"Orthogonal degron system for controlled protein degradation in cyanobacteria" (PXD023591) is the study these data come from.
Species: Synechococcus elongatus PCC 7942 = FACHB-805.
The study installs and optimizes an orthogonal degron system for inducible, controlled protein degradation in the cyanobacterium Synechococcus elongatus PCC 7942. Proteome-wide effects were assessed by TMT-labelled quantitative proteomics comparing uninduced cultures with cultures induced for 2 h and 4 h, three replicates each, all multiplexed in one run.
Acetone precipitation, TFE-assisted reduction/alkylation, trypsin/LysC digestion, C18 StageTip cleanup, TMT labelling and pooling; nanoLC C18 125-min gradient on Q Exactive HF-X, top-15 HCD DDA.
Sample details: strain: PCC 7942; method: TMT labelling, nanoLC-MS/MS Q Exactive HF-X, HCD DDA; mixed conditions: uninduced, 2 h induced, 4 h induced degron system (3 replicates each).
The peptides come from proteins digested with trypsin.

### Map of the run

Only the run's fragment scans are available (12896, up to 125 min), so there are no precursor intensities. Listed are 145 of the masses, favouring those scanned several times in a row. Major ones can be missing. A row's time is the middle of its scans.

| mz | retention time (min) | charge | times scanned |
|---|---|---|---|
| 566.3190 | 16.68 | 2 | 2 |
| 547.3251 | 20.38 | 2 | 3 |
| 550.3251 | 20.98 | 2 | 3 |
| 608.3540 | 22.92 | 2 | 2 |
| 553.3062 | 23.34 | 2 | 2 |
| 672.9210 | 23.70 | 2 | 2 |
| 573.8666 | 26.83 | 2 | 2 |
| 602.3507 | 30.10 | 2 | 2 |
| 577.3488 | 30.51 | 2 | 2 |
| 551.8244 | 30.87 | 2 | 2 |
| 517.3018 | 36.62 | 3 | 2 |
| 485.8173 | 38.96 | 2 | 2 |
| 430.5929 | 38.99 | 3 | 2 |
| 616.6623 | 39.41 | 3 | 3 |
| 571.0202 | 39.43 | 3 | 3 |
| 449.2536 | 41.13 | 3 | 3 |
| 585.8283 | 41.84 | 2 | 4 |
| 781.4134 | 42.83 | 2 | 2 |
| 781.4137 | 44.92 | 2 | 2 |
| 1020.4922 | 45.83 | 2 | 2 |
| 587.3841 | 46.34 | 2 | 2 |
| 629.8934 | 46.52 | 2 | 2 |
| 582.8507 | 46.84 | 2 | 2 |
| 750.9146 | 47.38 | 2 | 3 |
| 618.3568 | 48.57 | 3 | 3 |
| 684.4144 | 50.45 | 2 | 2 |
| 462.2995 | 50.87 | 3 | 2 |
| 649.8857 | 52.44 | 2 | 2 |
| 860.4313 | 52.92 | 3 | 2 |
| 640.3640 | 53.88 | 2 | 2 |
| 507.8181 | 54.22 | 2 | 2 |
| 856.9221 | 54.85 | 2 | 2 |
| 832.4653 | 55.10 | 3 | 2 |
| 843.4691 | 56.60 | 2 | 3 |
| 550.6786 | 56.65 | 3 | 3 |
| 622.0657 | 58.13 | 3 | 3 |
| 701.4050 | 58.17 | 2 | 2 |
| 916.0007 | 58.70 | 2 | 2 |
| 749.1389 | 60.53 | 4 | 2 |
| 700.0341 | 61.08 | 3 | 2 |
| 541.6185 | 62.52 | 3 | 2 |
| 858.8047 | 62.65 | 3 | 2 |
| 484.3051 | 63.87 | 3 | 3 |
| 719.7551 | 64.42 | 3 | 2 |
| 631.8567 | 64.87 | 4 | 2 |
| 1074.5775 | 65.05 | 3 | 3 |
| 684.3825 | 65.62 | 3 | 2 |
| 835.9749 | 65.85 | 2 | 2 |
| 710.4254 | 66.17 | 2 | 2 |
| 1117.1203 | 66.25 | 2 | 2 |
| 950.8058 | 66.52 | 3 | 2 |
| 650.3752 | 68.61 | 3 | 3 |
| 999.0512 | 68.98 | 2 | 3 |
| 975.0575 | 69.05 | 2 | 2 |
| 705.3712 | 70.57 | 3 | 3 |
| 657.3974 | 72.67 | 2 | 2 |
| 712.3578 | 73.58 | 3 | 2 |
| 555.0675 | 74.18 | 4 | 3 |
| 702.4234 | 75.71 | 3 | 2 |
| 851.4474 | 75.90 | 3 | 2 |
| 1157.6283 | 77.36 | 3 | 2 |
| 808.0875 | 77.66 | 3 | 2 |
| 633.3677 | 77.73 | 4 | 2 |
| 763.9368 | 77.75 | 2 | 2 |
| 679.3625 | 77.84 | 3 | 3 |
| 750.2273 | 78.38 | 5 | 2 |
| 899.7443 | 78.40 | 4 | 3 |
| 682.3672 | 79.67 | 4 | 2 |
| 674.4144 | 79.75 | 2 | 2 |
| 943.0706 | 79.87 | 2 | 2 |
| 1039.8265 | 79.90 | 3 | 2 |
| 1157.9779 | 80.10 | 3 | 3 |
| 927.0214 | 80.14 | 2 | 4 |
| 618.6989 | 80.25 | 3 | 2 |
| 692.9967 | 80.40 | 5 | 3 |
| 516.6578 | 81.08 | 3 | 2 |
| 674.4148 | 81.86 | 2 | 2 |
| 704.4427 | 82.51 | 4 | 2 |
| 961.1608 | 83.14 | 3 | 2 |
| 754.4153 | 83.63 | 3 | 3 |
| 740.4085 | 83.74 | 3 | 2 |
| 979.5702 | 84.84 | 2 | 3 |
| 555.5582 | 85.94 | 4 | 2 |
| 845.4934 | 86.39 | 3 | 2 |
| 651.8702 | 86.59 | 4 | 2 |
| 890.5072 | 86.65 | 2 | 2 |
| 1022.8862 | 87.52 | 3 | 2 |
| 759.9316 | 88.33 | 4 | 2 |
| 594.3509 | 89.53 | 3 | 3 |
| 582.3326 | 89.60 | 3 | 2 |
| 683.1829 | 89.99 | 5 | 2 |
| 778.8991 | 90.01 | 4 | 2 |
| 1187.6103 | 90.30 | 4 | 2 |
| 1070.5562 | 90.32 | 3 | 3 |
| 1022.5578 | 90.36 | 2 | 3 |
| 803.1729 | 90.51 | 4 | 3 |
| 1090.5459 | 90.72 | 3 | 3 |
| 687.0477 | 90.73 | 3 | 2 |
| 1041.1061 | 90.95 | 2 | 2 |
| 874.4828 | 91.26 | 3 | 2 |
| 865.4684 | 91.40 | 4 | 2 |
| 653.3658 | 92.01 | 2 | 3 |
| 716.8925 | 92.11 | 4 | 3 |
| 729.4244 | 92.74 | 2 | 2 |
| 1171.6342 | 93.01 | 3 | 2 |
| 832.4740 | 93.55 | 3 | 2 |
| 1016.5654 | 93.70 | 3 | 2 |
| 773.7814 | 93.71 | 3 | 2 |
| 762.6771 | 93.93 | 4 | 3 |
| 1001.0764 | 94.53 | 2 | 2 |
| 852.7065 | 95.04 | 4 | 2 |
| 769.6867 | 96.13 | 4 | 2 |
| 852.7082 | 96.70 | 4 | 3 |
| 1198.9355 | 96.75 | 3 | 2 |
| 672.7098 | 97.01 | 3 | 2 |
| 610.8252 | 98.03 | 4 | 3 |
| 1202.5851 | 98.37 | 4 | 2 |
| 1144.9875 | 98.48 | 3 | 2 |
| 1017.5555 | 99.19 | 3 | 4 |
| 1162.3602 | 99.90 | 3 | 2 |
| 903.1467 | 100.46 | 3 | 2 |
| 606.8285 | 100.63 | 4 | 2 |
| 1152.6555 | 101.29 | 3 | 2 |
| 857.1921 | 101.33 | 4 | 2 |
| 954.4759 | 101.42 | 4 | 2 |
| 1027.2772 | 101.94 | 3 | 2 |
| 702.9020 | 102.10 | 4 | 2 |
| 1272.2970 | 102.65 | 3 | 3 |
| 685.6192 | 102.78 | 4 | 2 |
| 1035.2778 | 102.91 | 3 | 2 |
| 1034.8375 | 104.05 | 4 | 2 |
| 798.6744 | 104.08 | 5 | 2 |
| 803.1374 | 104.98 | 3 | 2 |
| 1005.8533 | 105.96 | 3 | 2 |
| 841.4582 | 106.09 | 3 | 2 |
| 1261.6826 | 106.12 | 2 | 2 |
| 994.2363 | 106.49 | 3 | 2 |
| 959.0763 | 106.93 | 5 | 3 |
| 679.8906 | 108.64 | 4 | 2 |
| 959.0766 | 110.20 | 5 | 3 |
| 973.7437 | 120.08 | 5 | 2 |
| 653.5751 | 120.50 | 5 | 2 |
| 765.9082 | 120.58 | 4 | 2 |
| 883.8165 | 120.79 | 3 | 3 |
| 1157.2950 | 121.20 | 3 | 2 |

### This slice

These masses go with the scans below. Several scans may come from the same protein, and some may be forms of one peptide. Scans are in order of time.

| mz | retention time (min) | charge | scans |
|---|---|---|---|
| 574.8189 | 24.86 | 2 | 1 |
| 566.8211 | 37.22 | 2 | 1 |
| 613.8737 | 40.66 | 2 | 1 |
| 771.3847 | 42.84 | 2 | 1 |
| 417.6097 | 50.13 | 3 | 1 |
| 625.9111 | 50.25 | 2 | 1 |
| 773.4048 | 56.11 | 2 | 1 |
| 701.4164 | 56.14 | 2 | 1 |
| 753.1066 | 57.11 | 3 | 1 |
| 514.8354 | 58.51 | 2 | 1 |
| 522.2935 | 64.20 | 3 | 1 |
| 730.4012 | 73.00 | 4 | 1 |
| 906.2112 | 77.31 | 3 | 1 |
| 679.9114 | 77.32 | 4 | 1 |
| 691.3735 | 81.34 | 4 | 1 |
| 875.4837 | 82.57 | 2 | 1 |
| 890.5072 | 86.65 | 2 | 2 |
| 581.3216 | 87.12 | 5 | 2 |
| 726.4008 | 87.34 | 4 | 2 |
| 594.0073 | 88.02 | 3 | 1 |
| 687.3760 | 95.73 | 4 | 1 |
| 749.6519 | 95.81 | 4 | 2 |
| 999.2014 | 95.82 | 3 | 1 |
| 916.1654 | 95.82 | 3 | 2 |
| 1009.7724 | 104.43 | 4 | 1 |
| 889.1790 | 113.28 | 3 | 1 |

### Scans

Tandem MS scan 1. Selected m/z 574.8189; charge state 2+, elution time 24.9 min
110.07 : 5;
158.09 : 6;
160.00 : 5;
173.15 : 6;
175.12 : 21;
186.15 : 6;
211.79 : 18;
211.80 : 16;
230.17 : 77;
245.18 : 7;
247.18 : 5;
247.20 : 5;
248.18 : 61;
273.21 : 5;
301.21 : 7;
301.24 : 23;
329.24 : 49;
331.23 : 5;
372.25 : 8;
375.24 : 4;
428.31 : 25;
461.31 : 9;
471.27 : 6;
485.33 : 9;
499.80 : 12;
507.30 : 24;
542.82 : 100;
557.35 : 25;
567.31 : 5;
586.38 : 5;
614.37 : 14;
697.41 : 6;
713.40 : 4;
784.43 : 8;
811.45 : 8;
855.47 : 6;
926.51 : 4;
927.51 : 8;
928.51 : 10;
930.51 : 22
Plausible peptides: {"(tmt)-AALEM(ox)NVR": 0.90}
Source protein: Enoyl-[acyl-carrier-protein] reductase [NADH] (Synpcc7942_0126, Q31S11)
What each peak is:
- 158.09: y1-NH3
- 175.12: y1
- 230.17: whole tag
- 273.21: a1
- 301.21: b1
- 372.25: b2
- 471.27: y4-CH4SO
- 485.33: b3
- 542.82: prec-CH4SO++
- 586.38: a4
- 614.37: b4
- 697.41: b5-CH4SO
- 713.40: y6-CH4SO
- 784.43: y7-CH4SO
- 811.45: b6-CH4SO

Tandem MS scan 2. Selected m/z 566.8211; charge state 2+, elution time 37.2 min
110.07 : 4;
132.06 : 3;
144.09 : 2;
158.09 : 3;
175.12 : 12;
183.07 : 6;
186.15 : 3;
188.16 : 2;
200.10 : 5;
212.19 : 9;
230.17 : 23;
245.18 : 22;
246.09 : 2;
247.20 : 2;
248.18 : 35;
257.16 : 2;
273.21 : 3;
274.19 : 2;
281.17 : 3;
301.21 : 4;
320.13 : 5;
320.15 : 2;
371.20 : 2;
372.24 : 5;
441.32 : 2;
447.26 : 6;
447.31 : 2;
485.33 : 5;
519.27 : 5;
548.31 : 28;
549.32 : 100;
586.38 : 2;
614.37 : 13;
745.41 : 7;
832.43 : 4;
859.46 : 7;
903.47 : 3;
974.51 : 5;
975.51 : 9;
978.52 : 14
Relative to scan 1, the neutral mass is about 16.00 Da lighter. Recurring here: that scan's b1, b2, b3, b4 and y1.
Plausible peptides: {"(tmt)-AALEMNVR": 0.99}
Source protein: Enoyl-[acyl-carrier-protein] reductase [NADH] (Synpcc7942_0126, Q31S11)
What each peak is:
- 158.09: y1-NH3
- 175.12: y1
- 230.17: whole tag
- 257.16: y2-NH3
- 273.21: a1
- 274.19: y2
- 301.21: b1
- 371.20: y3-NH3
- 372.24: b2
- 485.33: b3
- 519.27: y4
- 586.38: a4
- 614.37: b4
- 745.41: b5
- 832.43: y7
- 859.46: b6

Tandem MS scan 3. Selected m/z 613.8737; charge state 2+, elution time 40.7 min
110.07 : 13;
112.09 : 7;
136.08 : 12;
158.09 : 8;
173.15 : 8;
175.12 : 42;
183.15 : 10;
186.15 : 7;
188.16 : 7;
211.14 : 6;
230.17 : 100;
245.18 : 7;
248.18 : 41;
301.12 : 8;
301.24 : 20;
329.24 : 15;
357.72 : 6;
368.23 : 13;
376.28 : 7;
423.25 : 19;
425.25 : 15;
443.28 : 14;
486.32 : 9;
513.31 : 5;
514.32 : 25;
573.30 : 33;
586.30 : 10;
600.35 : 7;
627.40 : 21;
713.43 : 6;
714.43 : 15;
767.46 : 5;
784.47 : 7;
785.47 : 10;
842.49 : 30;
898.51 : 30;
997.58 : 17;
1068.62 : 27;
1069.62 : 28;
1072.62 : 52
Plausible peptides: {"(tmt)-VNAISAGPIR": 0.99}
Source protein: Enoyl-[acyl-carrier-protein] reductase [NADH] (Synpcc7942_0126, Q31S11)
What each peak is:
- 112.09: immonium R-NH3
- 158.09: y1-NH3
- 175.12: y1
- 183.15: internal PI-CO
- 211.14: internal PI
- 230.17: whole tag
- 301.24: a1
- 329.24: b1
- 368.23: y3-NH3
- 425.25: y4-NH3
- 443.28: b2
- 486.32: a3
- 513.31: y5
- 514.32: b3
- 600.35: y6
- 627.40: b4
- 713.43: y7
- 714.43: b5
- 767.46: b6-H2O
- 784.47: y8
- 785.47: b6
- 842.49: b7
- 898.51: y9

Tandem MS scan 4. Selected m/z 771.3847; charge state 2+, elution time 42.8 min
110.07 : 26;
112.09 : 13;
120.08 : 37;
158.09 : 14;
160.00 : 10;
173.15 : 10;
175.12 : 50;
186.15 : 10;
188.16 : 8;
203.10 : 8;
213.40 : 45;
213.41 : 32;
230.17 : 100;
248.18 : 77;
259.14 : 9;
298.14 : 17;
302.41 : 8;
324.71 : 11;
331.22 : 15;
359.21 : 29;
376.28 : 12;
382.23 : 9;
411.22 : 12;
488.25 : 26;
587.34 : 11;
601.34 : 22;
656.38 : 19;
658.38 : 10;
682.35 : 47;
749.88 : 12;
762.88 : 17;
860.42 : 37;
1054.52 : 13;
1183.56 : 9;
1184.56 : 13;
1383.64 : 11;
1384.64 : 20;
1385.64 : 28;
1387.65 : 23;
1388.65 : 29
Plausible peptides: {"(tmt)-EELSGDFSATTR": 0.90}
Source protein: Enoyl-[acyl-carrier-protein] reductase [NADH] (Synpcc7942_0126, Q31S11)
What each peak is:
- 112.09: immonium R-NH3
- 120.08: immonium F
- 158.09: y1-NH3
- 175.12: y1
- 230.17: whole tag
- 259.14: y2-NH3
- 331.22: a1
- 359.21: b1
- 488.25: b2
- 601.34: b3
- 682.35: y6
- 762.88: prec-NH3++
- 860.42: b6
- 1054.52: y10
- 1183.56: y11
- 1184.56: y11 M+1

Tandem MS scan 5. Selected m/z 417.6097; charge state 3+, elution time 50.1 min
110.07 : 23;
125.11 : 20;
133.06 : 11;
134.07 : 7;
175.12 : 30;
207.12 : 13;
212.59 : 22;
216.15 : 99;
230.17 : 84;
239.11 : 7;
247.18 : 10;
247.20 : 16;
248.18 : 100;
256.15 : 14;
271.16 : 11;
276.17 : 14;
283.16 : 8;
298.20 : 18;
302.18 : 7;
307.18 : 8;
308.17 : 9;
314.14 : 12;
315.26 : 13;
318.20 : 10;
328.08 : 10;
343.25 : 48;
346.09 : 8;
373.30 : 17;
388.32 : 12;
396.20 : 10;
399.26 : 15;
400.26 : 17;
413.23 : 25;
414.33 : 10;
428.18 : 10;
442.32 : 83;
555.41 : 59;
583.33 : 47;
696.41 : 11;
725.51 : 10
Plausible peptides: {"(tmt)-LVLIGIHTR": 0.99}
Source protein: Bifunctional protein PyrR (pyrR, Q31NM0)
What each peak is:
- 110.07: immonium H
- 175.12: y1
- 207.12: y3++
- 230.17: whole tag
- 239.11: internal HT
- 276.17: y2
- 283.16: y5-H2O++
- 308.17: internal GIH
- 315.26: a1
- 343.25: b1
- 396.20: y3-NH3
- 413.23: y3
- 414.33: a2
- 442.32: b2
- 555.41: b3
- 583.33: y5
- 696.41: y6
- 725.51: b5

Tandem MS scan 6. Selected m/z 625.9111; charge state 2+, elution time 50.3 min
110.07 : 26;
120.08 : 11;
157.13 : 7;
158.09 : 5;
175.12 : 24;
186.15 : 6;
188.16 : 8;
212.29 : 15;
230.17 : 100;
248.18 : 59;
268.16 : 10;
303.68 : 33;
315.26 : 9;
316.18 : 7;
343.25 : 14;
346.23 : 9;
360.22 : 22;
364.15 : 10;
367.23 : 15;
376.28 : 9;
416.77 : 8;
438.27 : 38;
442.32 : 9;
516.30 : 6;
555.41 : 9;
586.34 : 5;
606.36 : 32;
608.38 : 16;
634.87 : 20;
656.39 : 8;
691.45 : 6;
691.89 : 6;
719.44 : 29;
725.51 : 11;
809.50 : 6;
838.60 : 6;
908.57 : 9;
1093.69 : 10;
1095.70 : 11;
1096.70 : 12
Same neutral mass as scan 5, at another charge and at about the same time. Shared peaks include that scan's b1, b2, b3, b5 and y1.
Plausible peptides: {"(tmt)-LVLIGIHTR": 0.99}
Source protein: Bifunctional protein PyrR (pyrR, Q31NM0)
What each peak is:
- 110.07: immonium H
- 158.09: y1-NH3
- 175.12: y1
- 230.17: whole tag
- 315.26: a1
- 343.25: b1
- 442.32: b2
- 555.41: b3
- 725.51: b5
- 809.50: y7
- 838.60: b6
- 908.57: y8

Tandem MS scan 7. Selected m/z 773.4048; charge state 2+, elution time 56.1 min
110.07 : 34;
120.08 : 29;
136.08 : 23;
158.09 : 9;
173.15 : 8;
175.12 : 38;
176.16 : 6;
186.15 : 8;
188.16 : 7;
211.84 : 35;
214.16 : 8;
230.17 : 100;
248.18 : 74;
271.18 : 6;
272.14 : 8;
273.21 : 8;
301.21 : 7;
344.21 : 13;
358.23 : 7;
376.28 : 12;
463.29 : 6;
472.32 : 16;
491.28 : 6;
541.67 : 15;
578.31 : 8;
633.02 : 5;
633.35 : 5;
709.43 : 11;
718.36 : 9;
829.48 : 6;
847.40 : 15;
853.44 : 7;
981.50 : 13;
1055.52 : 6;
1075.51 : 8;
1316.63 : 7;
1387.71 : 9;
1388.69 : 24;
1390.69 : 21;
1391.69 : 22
Plausible peptides: {"(tmt)-NFSFQAGYINR": 0.99}
Source protein: Probable porin (Synpcc7942_1464, Q31N75)
What each peak is:
- 120.08: immonium F
- 136.08: immonium Y
- 158.09: y1-NH3
- 175.12: y1
- 230.17: whole tag
- 272.14: y2-NH3
- 344.21: b1
- 463.29: a2
- 491.28: b2
- 578.31: b3
- 853.44: b5
- 981.50: b7
- 1055.52: y9

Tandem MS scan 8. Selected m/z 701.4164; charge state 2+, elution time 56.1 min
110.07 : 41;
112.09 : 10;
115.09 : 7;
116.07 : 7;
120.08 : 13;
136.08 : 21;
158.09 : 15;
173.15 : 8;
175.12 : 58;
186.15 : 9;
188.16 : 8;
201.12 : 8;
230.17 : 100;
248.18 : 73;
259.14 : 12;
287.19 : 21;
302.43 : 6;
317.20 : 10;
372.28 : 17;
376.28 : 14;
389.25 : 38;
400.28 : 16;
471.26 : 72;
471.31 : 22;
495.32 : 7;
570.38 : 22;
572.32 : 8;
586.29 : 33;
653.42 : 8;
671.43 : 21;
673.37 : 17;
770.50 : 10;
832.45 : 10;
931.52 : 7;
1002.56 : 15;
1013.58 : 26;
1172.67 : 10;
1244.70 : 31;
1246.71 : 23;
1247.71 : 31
Plausible peptides: {"(tmt)-GIAVTVQDITR": 0.99}
Source protein: histidine kinase (nblS, Q8RQ68)
What each peak is:
- 112.09: immonium R-NH3
- 158.09: y1-NH3
- 175.12: y1
- 230.17: whole tag
- 259.14: y2-NH3
- 287.19: b1
- 372.28: a2
- 389.25: y3
- 400.28: b2
- 471.31: b3
- 570.38: b4
- 653.42: b5-H2O
- 671.43: b5
- 770.50: b6
- 832.45: y7
- 931.52: y8
- 1002.56: y9
- 1013.58: b8

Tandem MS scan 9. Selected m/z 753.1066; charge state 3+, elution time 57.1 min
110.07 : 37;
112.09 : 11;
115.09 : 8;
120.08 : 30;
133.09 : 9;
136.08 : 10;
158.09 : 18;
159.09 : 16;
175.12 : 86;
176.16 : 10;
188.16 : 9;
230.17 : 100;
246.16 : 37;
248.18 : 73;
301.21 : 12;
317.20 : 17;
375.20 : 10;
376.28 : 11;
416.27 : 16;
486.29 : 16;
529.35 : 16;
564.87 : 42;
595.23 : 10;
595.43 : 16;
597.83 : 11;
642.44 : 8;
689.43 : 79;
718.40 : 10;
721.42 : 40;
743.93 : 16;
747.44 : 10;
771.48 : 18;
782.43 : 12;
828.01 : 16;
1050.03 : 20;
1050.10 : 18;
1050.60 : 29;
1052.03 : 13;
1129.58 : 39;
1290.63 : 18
Plausible peptides: {"(tmt)-SVLLEK(tmt)PTTLNVEEAR": 0.99}
Source protein: Probable oxidoreductase (Synpcc7942_1665, Q31MM4)
What each peak is:
- 112.09: immonium R-NH3
- 158.09: y1-NH3
- 175.12: y1
- 230.17: whole tag
- 246.16: y2
- 317.20: b1
- 375.20: y3
- 416.27: b2
- 529.35: b3
- 564.87: b6++
- 642.44: b4
- 743.93: y11++
- 747.44: prec-NH3+++
- 771.48: b5
- 828.01: b11++
- 1129.58: y10

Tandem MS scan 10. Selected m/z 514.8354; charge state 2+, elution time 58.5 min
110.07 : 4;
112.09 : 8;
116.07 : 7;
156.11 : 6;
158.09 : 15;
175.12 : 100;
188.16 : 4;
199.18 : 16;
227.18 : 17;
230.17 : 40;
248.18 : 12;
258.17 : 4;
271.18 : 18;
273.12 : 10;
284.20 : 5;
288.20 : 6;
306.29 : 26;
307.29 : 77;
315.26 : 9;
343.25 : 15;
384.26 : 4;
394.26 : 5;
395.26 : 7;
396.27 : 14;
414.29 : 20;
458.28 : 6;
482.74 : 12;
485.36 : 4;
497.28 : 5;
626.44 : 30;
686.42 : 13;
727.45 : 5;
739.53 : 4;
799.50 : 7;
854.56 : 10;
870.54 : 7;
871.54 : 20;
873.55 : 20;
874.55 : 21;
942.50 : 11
Plausible peptides: {"(tmt)-LAVLIDR": 0.99}
Source protein: Bifunctional protein PyrR (pyrR, Q31NM0)
What each peak is:
- 112.09: immonium R-NH3
- 158.09: y1-NH3
- 175.12: y1
- 230.17: whole tag
- 273.12: y2-NH3
- 284.20: internal AVL
- 315.26: a1
- 343.25: b1
- 414.29: b2
- 485.36: a3
- 626.44: b4
- 686.42: y6
- 739.53: b5
- 854.56: b6

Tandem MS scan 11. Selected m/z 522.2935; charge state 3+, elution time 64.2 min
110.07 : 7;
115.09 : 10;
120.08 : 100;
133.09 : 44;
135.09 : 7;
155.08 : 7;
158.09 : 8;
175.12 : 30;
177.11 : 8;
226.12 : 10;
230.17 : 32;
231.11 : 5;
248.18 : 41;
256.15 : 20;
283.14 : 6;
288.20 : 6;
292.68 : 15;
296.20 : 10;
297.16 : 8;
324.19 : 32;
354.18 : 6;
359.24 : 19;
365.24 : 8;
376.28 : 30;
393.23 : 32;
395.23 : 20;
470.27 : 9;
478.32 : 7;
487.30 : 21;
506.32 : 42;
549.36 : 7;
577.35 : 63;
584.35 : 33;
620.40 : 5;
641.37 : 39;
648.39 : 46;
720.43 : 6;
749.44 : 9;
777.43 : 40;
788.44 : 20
Plausible peptides: {"(tmt)-YLAAEFGPQAIR": 0.99}
Source protein: Enoyl-[acyl-carrier-protein] reductase [NADH] (Synpcc7942_0126, Q31S11)
What each peak is:
- 120.08: immonium F
- 155.08: internal GP
- 158.09: y1-NH3
- 175.12: y1
- 226.12: internal PQ
- 230.17: whole tag
- 283.14: internal GPQ
- 288.20: y2
- 292.68: y5++
- 297.16: internal PQA
- 354.18: internal GPQA
- 359.24: y3
- 365.24: a1
- 393.23: b1
- 470.27: y4-NH3
- 478.32: a2
- 487.30: y4
- 506.32: b2
- 549.36: a3
- 577.35: b3
- 584.35: y5
- 620.40: a4
- 641.37: y6
- 648.39: b4
- 749.44: a5
- 777.43: b5
- 788.44: y7

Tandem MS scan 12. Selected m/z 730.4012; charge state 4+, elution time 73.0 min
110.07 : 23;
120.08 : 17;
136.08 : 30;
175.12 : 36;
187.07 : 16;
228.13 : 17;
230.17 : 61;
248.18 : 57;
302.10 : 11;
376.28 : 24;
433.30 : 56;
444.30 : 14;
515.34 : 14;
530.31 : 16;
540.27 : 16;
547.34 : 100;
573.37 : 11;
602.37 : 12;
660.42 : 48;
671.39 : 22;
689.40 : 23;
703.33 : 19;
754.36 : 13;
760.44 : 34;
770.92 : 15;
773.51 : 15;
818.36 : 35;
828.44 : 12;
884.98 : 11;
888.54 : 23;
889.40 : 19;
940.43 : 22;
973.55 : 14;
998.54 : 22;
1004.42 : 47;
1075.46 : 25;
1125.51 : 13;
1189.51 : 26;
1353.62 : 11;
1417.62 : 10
Plausible peptides: {"(tmt)-TLASSAVGGILDM(ox)IHHVEETAPLRR": 0.90}
Source protein: Enoyl-[acyl-carrier-protein] reductase [NADH] (Synpcc7942_0126, Q31S11)
What each peak is:
- 110.07: immonium H
- 175.12: y1
- 230.17: whole tag
- 444.30: b2
- 515.34: b3
- 602.37: b4
- 671.39: b5-H2O
- 689.40: b5
- 760.44: b6
- 973.55: b9
Probably mixed in: (tmt)-M(ox)YYDADANLDLLNGK(tmt) (3+), giving y1 376.28, y2 433.30, b2 540.27, y3 547.34, y4 660.42, b3 703.33, y5 773.51, b4 818.36, y6 888.54, b5 889.40, b6 1004.42, b7 1075.46, b8 1189.51, b10 1417.62

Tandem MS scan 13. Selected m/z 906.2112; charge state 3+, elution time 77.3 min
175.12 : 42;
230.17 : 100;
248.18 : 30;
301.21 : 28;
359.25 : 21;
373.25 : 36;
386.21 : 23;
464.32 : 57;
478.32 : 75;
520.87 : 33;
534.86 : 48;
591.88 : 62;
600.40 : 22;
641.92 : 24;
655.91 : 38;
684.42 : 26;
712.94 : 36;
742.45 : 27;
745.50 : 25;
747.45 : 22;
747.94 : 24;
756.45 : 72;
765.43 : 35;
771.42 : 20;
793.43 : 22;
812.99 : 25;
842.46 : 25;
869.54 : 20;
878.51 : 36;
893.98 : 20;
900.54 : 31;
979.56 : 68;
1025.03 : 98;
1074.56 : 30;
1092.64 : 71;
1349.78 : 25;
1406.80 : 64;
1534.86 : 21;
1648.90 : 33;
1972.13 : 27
Plausible peptides: {"(tmt)-ASK(tmt)PLLNQGGSILTLTYLGGVR": 0.99}
Source protein: Enoyl-[acyl-carrier-protein] reductase [NADH] (Synpcc7942_0126, Q31S11)
What each peak is:
- 175.12: y1
- 230.17: whole tag
- 301.21: b1
- 373.25: b3++
- 478.32: b5++
- 534.86: b6++
- 591.88: b7++
- 655.91: b8++
- 684.42: b9++
- 712.94: b10++
- 745.50: b3
- 747.45: b11-H2O++
- 747.94: b11-NH3++
- 756.45: b11++
- 765.43: y7
- 812.99: b12++
- 869.54: b13++
- 878.51: y8
- 900.54: prec-NH3+++
- 979.56: y9
- 1092.64: y10
- 1349.78: y13
- 1406.80: y14
- 1534.86: y15
- 1648.90: y16
- 1972.13: y19

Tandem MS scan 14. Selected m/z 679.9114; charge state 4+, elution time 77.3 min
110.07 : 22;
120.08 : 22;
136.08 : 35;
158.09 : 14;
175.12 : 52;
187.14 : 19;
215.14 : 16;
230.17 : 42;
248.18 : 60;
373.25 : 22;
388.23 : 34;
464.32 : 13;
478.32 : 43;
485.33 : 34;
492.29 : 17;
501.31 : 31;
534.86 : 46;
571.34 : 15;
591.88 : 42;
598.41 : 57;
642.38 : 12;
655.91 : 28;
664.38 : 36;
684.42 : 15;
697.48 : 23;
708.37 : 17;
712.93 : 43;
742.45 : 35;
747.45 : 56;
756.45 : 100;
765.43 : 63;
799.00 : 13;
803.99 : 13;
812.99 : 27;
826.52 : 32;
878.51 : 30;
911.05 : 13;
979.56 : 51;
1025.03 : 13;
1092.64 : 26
The same neutral mass as scan 13, in a different charge state and at about the same time. The peaks in common include that scan's b10++, b11++, b12++, y1, y7, y8, y9 and y10.
Plausible peptides: {"(tmt)-ASK(tmt)PLLNQGGSILTLTYLGGVR": 0.99}
Source protein: Enoyl-[acyl-carrier-protein] reductase [NADH] (Synpcc7942_0126, Q31S11)
What each peak is:
- 136.08: immonium Y
- 158.09: y1-NH3
- 175.12: y1
- 187.14: internal LT-CO
- 215.14: internal LT
- 230.17: whole tag
- 373.25: b3++
- 388.23: y4
- 478.32: b5++
- 501.31: y5
- 534.86: b6++
- 591.88: b7++
- 655.91: b8++
- 664.38: y6
- 684.42: b9++
- 712.93: b10++
- 747.45: b11-H2O++
- 756.45: b11++
- 765.43: y7
- 803.99: b12-H2O++
- 812.99: b12++
- 878.51: y8
- 911.05: b14-H2O++
- 979.56: y9
- 1092.64: y10
Probably mixed in: (tmt)-VGVLVEVNC(cam)ETDFVAR (3+), giving b3 485.33, y4 492.29, b4 598.41, b5 697.48, y6 708.37, b6 826.52

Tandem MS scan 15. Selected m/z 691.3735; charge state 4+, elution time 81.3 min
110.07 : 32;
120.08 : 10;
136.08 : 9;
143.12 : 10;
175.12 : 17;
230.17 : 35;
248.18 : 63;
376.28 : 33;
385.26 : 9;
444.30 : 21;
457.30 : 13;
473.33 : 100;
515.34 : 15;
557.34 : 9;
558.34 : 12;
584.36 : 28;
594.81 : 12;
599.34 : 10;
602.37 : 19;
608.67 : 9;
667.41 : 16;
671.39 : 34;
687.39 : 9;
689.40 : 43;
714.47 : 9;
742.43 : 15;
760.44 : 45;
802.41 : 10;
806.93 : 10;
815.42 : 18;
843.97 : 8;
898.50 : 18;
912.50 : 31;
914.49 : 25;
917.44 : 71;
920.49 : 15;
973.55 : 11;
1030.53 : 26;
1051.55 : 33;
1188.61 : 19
Against scan 12, the neutral mass is about 156.11 Da lighter. Shared peaks include scan 12's b2, b3, b4, b5, b6, b9 and y1.
Plausible peptides: {"(tmt)-TLASSAVGGILDM(ox)IHHVEETAPLR": 0.99}
Source protein: Enoyl-[acyl-carrier-protein] reductase [NADH] (Synpcc7942_0126, Q31S11)
What each peak is:
- 110.07: immonium H
- 175.12: y1
- 230.17: whole tag
- 385.26: y3
- 444.30: b2
- 515.34: b3
- 557.34: y5
- 584.36: b4-H2O
- 594.81: y10++
- 602.37: b4
- 671.39: b5-H2O
- 689.40: b5
- 742.43: b6-H2O
- 760.44: b6
- 815.42: y7
- 914.49: y8
- 973.55: b9
- 1051.55: y9
- 1188.61: y10

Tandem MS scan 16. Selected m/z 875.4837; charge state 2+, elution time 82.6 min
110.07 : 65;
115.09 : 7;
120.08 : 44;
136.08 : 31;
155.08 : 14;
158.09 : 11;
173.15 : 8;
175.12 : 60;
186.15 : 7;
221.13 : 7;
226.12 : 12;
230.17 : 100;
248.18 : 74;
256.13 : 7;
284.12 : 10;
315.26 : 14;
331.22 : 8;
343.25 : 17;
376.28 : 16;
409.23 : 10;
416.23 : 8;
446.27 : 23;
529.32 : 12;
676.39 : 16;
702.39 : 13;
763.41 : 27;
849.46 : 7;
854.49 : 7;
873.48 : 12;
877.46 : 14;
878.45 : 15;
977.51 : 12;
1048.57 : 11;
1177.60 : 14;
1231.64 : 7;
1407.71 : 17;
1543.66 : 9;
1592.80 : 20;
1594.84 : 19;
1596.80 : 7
Plausible peptides: {"(tmt)-LTEEFQAELATLR": 0.99}
Source protein: Probable porin (Synpcc7942_1464, Q31N75)
What each peak is:
- 120.08: immonium F
- 158.09: y1-NH3
- 175.12: y1
- 230.17: whole tag
- 315.26: a1
- 343.25: b1
- 702.39: b4
- 849.46: b5
- 977.51: b6
- 1177.60: b8
- 1407.71: y12
Probably mixed in: (tmt)-GEFLSDAQLDALSR (2+), giving b2 416.23, y4 446.27, b4 676.39, y8 873.48, b6 878.45

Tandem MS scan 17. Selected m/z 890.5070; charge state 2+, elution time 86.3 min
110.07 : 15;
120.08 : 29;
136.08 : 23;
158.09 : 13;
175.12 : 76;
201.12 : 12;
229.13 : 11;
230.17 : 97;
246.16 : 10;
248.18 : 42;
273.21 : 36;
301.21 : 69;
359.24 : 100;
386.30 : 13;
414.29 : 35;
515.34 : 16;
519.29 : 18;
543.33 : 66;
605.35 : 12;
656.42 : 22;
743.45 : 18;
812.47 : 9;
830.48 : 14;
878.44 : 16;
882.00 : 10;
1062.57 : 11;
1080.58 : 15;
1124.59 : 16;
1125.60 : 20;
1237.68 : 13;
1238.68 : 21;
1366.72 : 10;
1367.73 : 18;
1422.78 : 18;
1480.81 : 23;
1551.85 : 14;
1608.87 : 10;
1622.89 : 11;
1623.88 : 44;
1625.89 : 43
Plausible peptides: {"(tmt)-ALEISSYSLIDLAR": 0.99}
Source protein: Enoyl-[acyl-carrier-protein] reductase [NADH] (Synpcc7942_0126, Q31S11)
What each peak is:
- 136.08: immonium Y
- 158.09: y1-NH3
- 175.12: y1
- 201.12: internal IS
- 229.13: y2-NH3
- 230.17: whole tag
- 246.16: y2
- 273.21: a1
- 301.21: b1
- 359.24: y3
- 386.30: a2
- 414.29: b2
- 515.34: a3
- 519.29: y9++
- 543.33: b3
- 656.42: b4
- 743.45: b5
- 812.47: b6-H2O
- 830.48: b6
- 1062.57: b8-H2O
- 1080.58: b8
- 1124.59: y10
- 1125.60: y10 M+1
- 1237.68: y11
- 1366.72: y12

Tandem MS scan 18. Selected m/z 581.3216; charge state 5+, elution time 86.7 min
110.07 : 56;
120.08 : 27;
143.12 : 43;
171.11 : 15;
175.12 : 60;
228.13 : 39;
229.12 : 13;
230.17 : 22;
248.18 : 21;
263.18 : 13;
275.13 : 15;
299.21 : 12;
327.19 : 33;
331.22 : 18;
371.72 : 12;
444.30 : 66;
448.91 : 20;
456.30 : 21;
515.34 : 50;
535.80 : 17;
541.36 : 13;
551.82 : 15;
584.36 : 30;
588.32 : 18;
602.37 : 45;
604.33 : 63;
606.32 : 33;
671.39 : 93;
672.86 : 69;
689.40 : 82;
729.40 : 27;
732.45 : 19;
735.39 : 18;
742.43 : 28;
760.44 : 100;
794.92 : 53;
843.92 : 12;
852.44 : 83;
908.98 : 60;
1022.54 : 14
Against scan 12, the neutral mass is about 16.00 Da lighter. Recurring here: that scan's b2, b3, b4, b5, b6 and y1.
Plausible peptides: {"(tmt)-TLASSAVGGILDMIHHVEETAPLRR": 0.98}
Source protein: Enoyl-[acyl-carrier-protein] reductase [NADH] (Synpcc7942_0126, Q31S11)
What each peak is:
- 110.07: immonium H
- 143.12: internal AV-CO
- 171.11: internal AV
- 175.12: y1
- 228.13: internal AVG
- 229.12: internal LD
- 230.17: whole tag
- 275.13: internal HH
- 331.22: b1
- 444.30: b2
- 448.91: y11+++
- 515.34: b3
- 535.80: y9++
- 541.36: y4
- 584.36: b4-H2O
- 602.37: b4
- 604.33: y10++
- 606.32: y15+++
- 671.39: b5-H2O
- 672.86: y11++
- 689.40: b5
- 729.40: y12++
- 732.45: a6
- 742.43: b6-H2O
- 760.44: b6
- 794.92: y13++
- 843.92: y14-NH3++
- 852.44: y14++
- 908.98: y15++
- 1022.54: y18++

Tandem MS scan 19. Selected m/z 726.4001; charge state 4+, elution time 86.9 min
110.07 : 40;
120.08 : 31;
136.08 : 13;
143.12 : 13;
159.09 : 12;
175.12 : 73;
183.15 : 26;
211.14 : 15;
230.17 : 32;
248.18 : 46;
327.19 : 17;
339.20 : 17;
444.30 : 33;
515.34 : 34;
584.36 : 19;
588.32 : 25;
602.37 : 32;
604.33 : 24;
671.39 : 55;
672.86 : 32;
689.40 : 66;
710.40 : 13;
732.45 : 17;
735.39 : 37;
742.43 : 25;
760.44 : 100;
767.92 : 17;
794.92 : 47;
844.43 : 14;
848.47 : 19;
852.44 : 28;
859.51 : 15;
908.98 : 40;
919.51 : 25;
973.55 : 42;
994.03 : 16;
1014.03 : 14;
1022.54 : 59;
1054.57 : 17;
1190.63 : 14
Same neutral mass as scan 18, at another charge and at about the same time. Recurring here: scan 18's b6, y1, y10++, y11++, y13++, y14++, y15++ and y18++.
Plausible peptides: {"(tmt)-TLASSAVGGILDMIHHVEETAPLRR": 0.99}
Source protein: Enoyl-[acyl-carrier-protein] reductase [NADH] (Synpcc7942_0126, Q31S11)
What each peak is:
- 110.07: immonium H
- 175.12: y1
- 183.15: internal PL-CO
- 211.14: internal PL
- 230.17: whole tag
- 444.30: b2
- 515.34: b3
- 584.36: b4-H2O
- 602.37: b4
- 604.33: y10++
- 671.39: b5-H2O
- 672.86: y11++
- 689.40: b5
- 732.45: a6
- 742.43: b6-H2O
- 760.44: b6
- 794.92: y13++
- 848.47: b15++
- 852.44: y14++
- 859.51: b7
- 908.98: y15++
- 973.55: b9
- 994.03: y17++
- 1014.03: y18-NH3++
- 1022.54: y18++
- 1190.63: y10-NH3

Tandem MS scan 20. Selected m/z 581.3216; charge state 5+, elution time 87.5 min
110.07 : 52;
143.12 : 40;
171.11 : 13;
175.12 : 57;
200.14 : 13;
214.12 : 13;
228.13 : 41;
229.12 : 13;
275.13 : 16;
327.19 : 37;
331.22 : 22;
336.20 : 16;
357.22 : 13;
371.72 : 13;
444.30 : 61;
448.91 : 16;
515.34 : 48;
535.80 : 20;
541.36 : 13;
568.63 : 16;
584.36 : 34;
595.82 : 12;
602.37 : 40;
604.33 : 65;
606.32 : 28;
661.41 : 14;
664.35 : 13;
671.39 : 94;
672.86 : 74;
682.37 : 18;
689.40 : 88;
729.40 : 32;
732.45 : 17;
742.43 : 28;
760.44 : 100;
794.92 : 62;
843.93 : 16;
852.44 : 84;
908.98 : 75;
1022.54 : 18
Same precursor as scan 18. Shared peaks include that scan's y11++, y11+++, y12++, y13++, y14++, y15++, y15+++ and y18++.
Plausible peptides: {"(tmt)-TLASSAVGGILDMIHHVEETAPLRR": 0.98}
Source protein: Enoyl-[acyl-carrier-protein] reductase [NADH] (Synpcc7942_0126, Q31S11)
What each peak is:
- 110.07: immonium H
- 143.12: internal AV-CO
- 171.11: internal AV
- 175.12: y1
- 214.12: internal VGG
- 228.13: internal AVG
- 229.12: internal LD
- 275.13: internal HH
- 331.22: b1
- 357.22: y6++
- 444.30: b2
- 448.91: y11+++
- 515.34: b3
- 535.80: y9++
- 541.36: y4
- 568.63: y14+++
- 584.36: b4-H2O
- 595.82: y10-NH3++
- 602.37: b4
- 604.33: y10++
- 606.32: y15+++
- 661.41: a5
- 664.35: y11-NH3++
- 671.39: b5-H2O
- 672.86: y11++
- 689.40: b5
- 729.40: y12++
- 732.45: a6
- 742.43: b6-H2O
- 760.44: b6
- 794.92: y13++
- 843.93: y14-NH3++
- 852.44: y14++
- 908.98: y15++
- 1022.54: y18++

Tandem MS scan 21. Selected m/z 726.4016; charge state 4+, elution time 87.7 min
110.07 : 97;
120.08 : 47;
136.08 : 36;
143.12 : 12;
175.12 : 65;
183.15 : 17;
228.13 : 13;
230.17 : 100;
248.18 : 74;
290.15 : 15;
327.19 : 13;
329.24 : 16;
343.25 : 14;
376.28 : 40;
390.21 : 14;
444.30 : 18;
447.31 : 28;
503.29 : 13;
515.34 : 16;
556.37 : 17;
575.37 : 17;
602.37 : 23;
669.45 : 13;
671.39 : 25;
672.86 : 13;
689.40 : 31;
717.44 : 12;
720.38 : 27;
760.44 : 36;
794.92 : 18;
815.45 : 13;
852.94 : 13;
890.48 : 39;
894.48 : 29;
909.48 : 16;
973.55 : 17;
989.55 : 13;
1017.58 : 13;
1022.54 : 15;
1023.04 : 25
Same neutral mass as scan 18, at another charge. Shared peaks include scan 18's b3, b4, b5, b6, y1, y11++, y13++ and y18++.
Plausible peptides: {"(tmt)-TLASSAVGGILDMIHHVEETAPLRR": 0.90}
Source protein: Enoyl-[acyl-carrier-protein] reductase [NADH] (Synpcc7942_0126, Q31S11)
What each peak is:
- 110.07: immonium H
- 175.12: y1
- 228.13: internal AVG
- 230.17: whole tag
- 444.30: b2
- 515.34: b3
- 602.37: b4
- 671.39: b5-H2O
- 672.86: y11++
- 689.40: b5
- 760.44: b6
- 794.92: y13++
- 973.55: b9
- 1022.54: y18++
- 1023.04: y18++ M+1

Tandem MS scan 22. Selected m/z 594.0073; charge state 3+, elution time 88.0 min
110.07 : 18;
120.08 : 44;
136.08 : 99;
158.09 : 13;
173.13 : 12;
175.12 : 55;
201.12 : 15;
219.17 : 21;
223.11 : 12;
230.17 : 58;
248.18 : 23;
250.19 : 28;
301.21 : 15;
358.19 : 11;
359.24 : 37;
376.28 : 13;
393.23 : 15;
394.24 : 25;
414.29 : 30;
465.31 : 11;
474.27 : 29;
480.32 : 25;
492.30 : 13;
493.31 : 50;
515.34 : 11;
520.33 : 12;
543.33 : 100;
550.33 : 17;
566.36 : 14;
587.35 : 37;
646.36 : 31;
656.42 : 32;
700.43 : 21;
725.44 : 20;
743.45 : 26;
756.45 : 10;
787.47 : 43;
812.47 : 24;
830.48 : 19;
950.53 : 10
Same neutral mass as scan 17, at another charge, but 2 min later. Recurring here: scan 17's b1, b2, b3, b4, b5, b6, y1 and y3.
Plausible peptides: {"(tmt)-ALEISSYSLIDLAR": 0.99}
Source protein: Enoyl-[acyl-carrier-protein] reductase [NADH] (Synpcc7942_0126, Q31S11)
What each peak is:
- 136.08: immonium Y
- 158.09: y1-NH3
- 173.13: internal IS-CO
- 175.12: y1
- 201.12: internal IS
- 230.17: whole tag
- 301.21: b1
- 359.24: y3
- 394.24: y7++
- 414.29: b2
- 474.27: y4
- 515.34: a3
- 543.33: b3
- 587.35: y5
- 656.42: b4
- 700.43: y6
- 725.44: b5-H2O
- 743.45: b5
- 787.47: y7
- 812.47: b6-H2O
- 830.48: b6
- 950.53: y8

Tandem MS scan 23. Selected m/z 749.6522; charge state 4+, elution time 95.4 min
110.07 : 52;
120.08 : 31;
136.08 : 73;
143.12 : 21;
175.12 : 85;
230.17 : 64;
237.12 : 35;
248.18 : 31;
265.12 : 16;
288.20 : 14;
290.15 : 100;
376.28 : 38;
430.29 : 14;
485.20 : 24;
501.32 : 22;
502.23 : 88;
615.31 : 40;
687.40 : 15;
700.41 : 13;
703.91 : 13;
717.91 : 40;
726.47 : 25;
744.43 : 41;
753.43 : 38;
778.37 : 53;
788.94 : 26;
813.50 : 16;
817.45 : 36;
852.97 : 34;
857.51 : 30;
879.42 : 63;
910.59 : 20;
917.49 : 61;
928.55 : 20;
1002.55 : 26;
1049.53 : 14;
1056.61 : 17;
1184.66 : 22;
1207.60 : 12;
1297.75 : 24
Plausible peptides: {"(tmt)-SIAWGIAQQLHAAGAELGITYLPDDR": 0.99}
Source protein: Enoyl-[acyl-carrier-protein] reductase [NADH] (Synpcc7942_0126, Q31S11)
What each peak is:
- 110.07: immonium H
- 136.08: immonium Y
- 175.12: y1
- 230.17: whole tag
- 237.12: internal TY-CO
- 265.12: internal TY
- 290.15: y2
- 430.29: b2
- 485.20: y4-NH3
- 501.32: b3
- 502.23: y4
- 615.31: y5
- 687.40: b4
- 717.91: b11++
- 744.43: b5
- 753.43: b12++
- 778.37: y6
- 788.94: b13++
- 817.45: b14++
- 852.97: b15++
- 857.51: b6
- 879.42: y7
- 917.49: b16++
- 928.55: b7
- 1002.55: b18++
- 1049.53: y9
- 1056.61: b8
- 1184.66: b9
- 1297.75: b10

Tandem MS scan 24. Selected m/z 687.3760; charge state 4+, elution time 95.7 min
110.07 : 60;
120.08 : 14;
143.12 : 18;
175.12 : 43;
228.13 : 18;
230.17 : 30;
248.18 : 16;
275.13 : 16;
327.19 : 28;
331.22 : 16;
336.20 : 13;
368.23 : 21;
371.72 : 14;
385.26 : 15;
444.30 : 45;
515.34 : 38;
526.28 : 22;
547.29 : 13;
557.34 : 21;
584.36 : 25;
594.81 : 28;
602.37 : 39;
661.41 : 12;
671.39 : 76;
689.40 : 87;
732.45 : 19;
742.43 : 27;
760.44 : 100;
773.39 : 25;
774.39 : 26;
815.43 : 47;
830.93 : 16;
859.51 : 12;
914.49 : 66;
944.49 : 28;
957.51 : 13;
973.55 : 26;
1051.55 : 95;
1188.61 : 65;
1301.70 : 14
Compared with scan 15, the neutral mass is about 15.99 Da lighter. Shared peaks include that scan's y1, y3, y5, y7, y8, y9, y10 and y10++.
Plausible peptides: {"(tmt)-TLASSAVGGILDMIHHVEETAPLR": 0.99}
Source protein: Enoyl-[acyl-carrier-protein] reductase [NADH] (Synpcc7942_0126, Q31S11)
What each peak is:
- 110.07: immonium H
- 175.12: y1
- 228.13: internal AVG
- 230.17: whole tag
- 275.13: internal HH
- 331.22: b1
- 368.23: y3-NH3
- 385.26: y3
- 444.30: b2
- 515.34: b3
- 526.28: y9++
- 557.34: y5
- 584.36: b4-H2O
- 594.81: y10++
- 602.37: b4
- 661.41: a5
- 671.39: b5-H2O
- 689.40: b5
- 732.45: a6
- 742.43: b6-H2O
- 760.44: b6
- 774.39: y13++
- 815.43: y7
- 830.93: y14++
- 859.51: b7
- 914.49: y8
- 944.49: y17++
- 973.55: b9
- 1051.55: y9
- 1188.61: y10
- 1301.70: y11

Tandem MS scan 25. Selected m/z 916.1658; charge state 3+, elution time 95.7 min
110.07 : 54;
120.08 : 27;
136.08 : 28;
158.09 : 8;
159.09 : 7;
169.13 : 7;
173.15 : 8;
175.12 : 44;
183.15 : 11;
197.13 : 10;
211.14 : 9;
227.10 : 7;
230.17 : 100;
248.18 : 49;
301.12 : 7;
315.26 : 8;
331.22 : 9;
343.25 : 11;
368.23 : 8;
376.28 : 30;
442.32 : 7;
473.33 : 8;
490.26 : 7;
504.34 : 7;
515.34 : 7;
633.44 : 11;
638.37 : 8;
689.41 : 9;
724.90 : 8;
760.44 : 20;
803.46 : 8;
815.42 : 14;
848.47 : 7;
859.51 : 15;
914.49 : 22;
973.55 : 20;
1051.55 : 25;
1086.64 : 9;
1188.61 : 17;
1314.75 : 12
Same neutral mass as scan 24, in a different charge state and at about the same time. Shared peaks include scan 24's b6, b7, b9, y1, y7, y8, y9 and y10.
Plausible peptides: {"(tmt)-TLASSAVGGILDMIHHVEETAPLR": 0.99}
Source protein: Enoyl-[acyl-carrier-protein] reductase [NADH] (Synpcc7942_0126, Q31S11)
What each peak is:
- 110.07: immonium H
- 158.09: y1-NH3
- 175.12: y1
- 183.15: internal PL-CO
- 211.14: internal PL
- 230.17: whole tag
- 331.22: b1
- 368.23: y3-NH3
- 515.34: b3
- 689.41: b5
- 760.44: b6
- 815.42: y7
- 848.47: b15++
- 859.51: b7
- 914.49: y8
- 973.55: b9
- 1051.55: y9
- 1086.64: b10
- 1188.61: y10
- 1314.75: b12

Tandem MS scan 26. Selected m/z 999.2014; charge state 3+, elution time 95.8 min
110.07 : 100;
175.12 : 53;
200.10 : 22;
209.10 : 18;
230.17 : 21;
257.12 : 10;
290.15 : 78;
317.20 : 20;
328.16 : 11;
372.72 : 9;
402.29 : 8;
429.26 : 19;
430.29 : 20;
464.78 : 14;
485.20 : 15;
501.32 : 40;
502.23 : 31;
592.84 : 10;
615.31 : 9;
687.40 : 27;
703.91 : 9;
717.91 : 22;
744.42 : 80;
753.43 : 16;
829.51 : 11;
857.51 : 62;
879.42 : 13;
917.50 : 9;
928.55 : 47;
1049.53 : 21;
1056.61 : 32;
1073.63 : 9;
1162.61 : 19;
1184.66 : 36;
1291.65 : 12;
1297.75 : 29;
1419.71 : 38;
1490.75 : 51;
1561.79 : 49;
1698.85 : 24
The same neutral mass as scan 23, at another charge and at about the same time. Shared peaks include that scan's b12++, b16++, y1, y2, y4, y5, y7 and y9.
Plausible peptides: {"(tmt)-SIAWGIAQQLHAAGAELGITYLPDDR": 0.99}
Source protein: Enoyl-[acyl-carrier-protein] reductase [NADH] (Synpcc7942_0126, Q31S11)
What each peak is:
- 110.07: immonium H
- 175.12: y1
- 200.10: internal AQ
- 209.10: internal HA
- 230.17: whole tag
- 257.12: internal QQ
- 290.15: y2
- 317.20: b1
- 328.16: internal AQQ
- 402.29: a2
- 430.29: b2
- 485.20: y4-NH3
- 501.32: b3
- 502.23: y4
- 615.31: y5
- 687.40: b4
- 717.91: b11++
- 744.42: b5
- 753.43: b12++
- 829.51: a6
- 857.51: b6
- 879.42: y7
- 917.50: b16++
- 928.55: b7
- 1049.53: y9
- 1056.61: b8
- 1162.61: y10
- 1184.66: b9
- 1291.65: y11
- 1297.75: b10
- 1419.71: y13
- 1490.75: y14
- 1561.79: y15
- 1698.85: y16

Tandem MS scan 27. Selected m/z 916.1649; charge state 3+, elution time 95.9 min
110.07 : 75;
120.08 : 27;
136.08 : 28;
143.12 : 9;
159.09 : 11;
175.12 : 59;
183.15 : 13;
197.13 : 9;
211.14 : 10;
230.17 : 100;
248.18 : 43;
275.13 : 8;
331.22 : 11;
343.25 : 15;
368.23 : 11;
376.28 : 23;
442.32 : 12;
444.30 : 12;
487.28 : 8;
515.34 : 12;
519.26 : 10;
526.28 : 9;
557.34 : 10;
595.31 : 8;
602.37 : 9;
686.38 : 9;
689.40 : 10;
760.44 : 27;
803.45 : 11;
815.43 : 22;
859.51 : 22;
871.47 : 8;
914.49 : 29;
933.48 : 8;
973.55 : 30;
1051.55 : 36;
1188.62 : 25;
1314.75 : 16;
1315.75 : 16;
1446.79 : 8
Same neutral mass as scan 24, in a different charge state and at about the same time. Shared peaks include scan 24's b9, y1, y5, y7, y8, y9, y9++ and y10.
Plausible peptides: {"(tmt)-TLASSAVGGILDMIHHVEETAPLR": 0.99}
Source protein: Enoyl-[acyl-carrier-protein] reductase [NADH] (Synpcc7942_0126, Q31S11)
What each peak is:
- 110.07: immonium H
- 175.12: y1
- 183.15: internal PL-CO
- 211.14: internal PL
- 230.17: whole tag
- 275.13: internal HH
- 331.22: b1
- 368.23: y3-NH3
- 444.30: b2
- 487.28: internal IHHV
- 515.34: b3
- 526.28: y9++
- 557.34: y5
- 602.37: b4
- 686.38: y6
- 689.40: b5
- 760.44: b6
- 815.43: y7
- 859.51: b7
- 914.49: y8
- 973.55: b9
- 1051.55: y9
- 1188.62: y10
- 1314.75: b12
- 1315.75: b12 M+1

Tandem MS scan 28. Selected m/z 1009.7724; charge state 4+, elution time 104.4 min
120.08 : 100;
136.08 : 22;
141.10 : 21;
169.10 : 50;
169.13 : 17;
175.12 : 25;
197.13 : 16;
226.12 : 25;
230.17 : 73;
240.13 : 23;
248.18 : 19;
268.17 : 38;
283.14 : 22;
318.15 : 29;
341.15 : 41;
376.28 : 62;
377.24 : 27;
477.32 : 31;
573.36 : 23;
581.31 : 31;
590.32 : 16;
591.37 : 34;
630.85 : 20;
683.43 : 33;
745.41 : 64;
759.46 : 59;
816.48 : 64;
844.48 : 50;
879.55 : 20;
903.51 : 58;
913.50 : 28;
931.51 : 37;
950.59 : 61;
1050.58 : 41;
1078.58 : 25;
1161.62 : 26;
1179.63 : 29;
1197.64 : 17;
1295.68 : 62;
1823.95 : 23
Plausible peptides: {"(tmt)-FPVGDVSFTVGTAGVQPQDYGLSDATFFSGPANTK(tmt)": 0.90}
Source protein: Probable porin (Synpcc7942_1464, Q31N75)
What each peak is:
- 120.08: immonium F
- 136.08: immonium Y
- 141.10: internal PA-CO
- 169.10: internal PA
- 169.13: internal PV-CO
- 197.13: internal PV
- 226.12: internal QP
- 230.17: whole tag
- 283.14: internal PAN
- 341.15: internal PQD
- 376.28: y1
- 377.24: b1
- 477.32: y2
- 573.36: b3
- 590.32: y9-H2O++
- 591.37: y3
- 745.41: b5
- 759.46: y5
- 816.48: y6
- 844.48: b6
- 903.51: y7
- 913.50: b7-H2O
- 931.51: b7
- 1050.58: y8
- 1078.58: b8
- 1161.62: b9-H2O
- 1179.63: b9
- 1197.64: y9

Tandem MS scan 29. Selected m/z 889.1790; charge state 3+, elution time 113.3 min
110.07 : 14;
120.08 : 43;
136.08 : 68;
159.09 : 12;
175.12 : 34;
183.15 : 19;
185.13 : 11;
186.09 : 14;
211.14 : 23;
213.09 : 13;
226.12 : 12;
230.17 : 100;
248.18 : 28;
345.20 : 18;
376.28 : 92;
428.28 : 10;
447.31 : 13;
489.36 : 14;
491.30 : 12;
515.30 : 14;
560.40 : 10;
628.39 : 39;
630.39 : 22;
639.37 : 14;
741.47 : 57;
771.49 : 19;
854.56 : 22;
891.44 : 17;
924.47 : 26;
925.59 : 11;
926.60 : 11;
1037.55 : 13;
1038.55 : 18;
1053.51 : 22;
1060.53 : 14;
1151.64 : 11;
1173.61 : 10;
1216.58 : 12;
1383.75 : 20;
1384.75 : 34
Plausible peptides: {"(tmt)-DLGLLLAANATPLIADEDIAGLTR": 0.90}
Source protein: histidine kinase (nblS, Q8RQ68)
What each peak is:
- 175.12: y1
- 230.17: whole tag
- 345.20: b1
- 515.30: b3
- 628.39: b4
- 630.39: y6
- 741.47: b5
- 854.56: b6
- 925.59: b7
- 926.60: b7 M+1
- 1060.53: y10
- 1173.61: y11
- 1383.75: y13

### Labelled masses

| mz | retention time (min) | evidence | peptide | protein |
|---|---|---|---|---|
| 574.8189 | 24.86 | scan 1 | (tmt)-AALEM(ox)NVR | Enoyl-[acyl-carrier-protein] reductase [NADH] (Q31S11) |
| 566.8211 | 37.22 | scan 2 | (tmt)-AALEMNVR | Enoyl-[acyl-carrier-protein] reductase [NADH] (Q31S11) |
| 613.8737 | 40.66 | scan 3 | (tmt)-VNAISAGPIR | Enoyl-[acyl-carrier-protein] reductase [NADH] (Q31S11) |
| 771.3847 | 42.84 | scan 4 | (tmt)-EELSGDFSATTR | Enoyl-[acyl-carrier-protein] reductase [NADH] (Q31S11) |
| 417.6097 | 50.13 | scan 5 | (tmt)-LVLIGIHTR | pyrR |
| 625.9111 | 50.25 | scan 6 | (tmt)-LVLIGIHTR | pyrR |
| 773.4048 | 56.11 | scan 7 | (tmt)-NFSFQAGYINR | Probable porin (Q31N75) |
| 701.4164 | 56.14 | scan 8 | (tmt)-GIAVTVQDITR | nblS |
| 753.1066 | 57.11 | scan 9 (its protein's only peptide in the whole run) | (tmt)-SVLLEK(tmt)PTTLNVEEAR | Probable oxidoreductase (Q31MM4) (rests on one peptide) |
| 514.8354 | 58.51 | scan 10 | (tmt)-LAVLIDR | pyrR |
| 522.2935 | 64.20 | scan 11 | (tmt)-YLAAEFGPQAIR | Enoyl-[acyl-carrier-protein] reductase [NADH] (Q31S11) |
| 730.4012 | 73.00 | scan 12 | (tmt)-TLASSAVGGILDM(ox)IHHVEETAPLRR | Enoyl-[acyl-carrier-protein] reductase [NADH] (Q31S11) |
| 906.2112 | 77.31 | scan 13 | (tmt)-ASK(tmt)PLLNQGGSILTLTYLGGVR | Enoyl-[acyl-carrier-protein] reductase [NADH] (Q31S11) |
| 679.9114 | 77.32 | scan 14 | (tmt)-ASK(tmt)PLLNQGGSILTLTYLGGVR | Enoyl-[acyl-carrier-protein] reductase [NADH] (Q31S11) |
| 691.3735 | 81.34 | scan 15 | (tmt)-TLASSAVGGILDM(ox)IHHVEETAPLR | Enoyl-[acyl-carrier-protein] reductase [NADH] (Q31S11) |
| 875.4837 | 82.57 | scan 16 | (tmt)-LTEEFQAELATLR | Probable porin (Q31N75) |
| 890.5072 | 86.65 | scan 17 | (tmt)-ALEISSYSLIDLAR | Enoyl-[acyl-carrier-protein] reductase [NADH] (Q31S11) |
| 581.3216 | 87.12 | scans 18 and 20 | (tmt)-TLASSAVGGILDMIHHVEETAPLRR | Enoyl-[acyl-carrier-protein] reductase [NADH] (Q31S11) |
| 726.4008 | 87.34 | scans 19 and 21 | (tmt)-TLASSAVGGILDMIHHVEETAPLRR | Enoyl-[acyl-carrier-protein] reductase [NADH] (Q31S11) |
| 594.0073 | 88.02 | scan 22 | (tmt)-ALEISSYSLIDLAR | Enoyl-[acyl-carrier-protein] reductase [NADH] (Q31S11) |
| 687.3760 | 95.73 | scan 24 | (tmt)-TLASSAVGGILDMIHHVEETAPLR | Enoyl-[acyl-carrier-protein] reductase [NADH] (Q31S11) |
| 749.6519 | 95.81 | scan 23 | (tmt)-SIAWGIAQQLHAAGAELGITYLPDDR | Enoyl-[acyl-carrier-protein] reductase [NADH] (Q31S11) |
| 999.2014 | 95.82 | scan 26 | (tmt)-SIAWGIAQQLHAAGAELGITYLPDDR | Enoyl-[acyl-carrier-protein] reductase [NADH] (Q31S11) |
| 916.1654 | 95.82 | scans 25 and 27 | (tmt)-TLASSAVGGILDMIHHVEETAPLR | Enoyl-[acyl-carrier-protein] reductase [NADH] (Q31S11) |
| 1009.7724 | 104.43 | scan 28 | (tmt)-FPVGDVSFTVGTAGVQPQDYGLSDATFFSGPANTK(tmt) | Probable porin (Q31N75) |
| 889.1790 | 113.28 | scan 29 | (tmt)-DLGLLLAANATPLIADEDIAGLTR | nblS |

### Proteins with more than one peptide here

- Scans 1, 2, 3, 4, 11, 12, 13, 14, 15, 17, 18, 19, 20, 21, 22, 23, 24, 25, 26 and 27: 9 peptides of Enoyl-[acyl-carrier-protein] reductase [NADH] (Synpcc7942_0126, Q31S11). These scans cover residues 19-44, 101-112, 118-153 and 166-220 of its 258 residues.
- Scans 5, 6 and 10: 2 peptides of Bifunctional protein PyrR (pyrR, Q31NM0). These scans cover residues 35-43 and 130-136 of its 179 residues.
- Scans 7, 16 and 28: 3 peptides of Probable porin (Synpcc7942_1464, Q31N75). These scans cover residues 123-135, 257-291 and 321-331 of its 531 residues.
- Scans 8 and 29: 2 peptides of histidine kinase (nblS, Q8RQ68). These scans cover residues 62-85 and 379-389 of its 664 residues.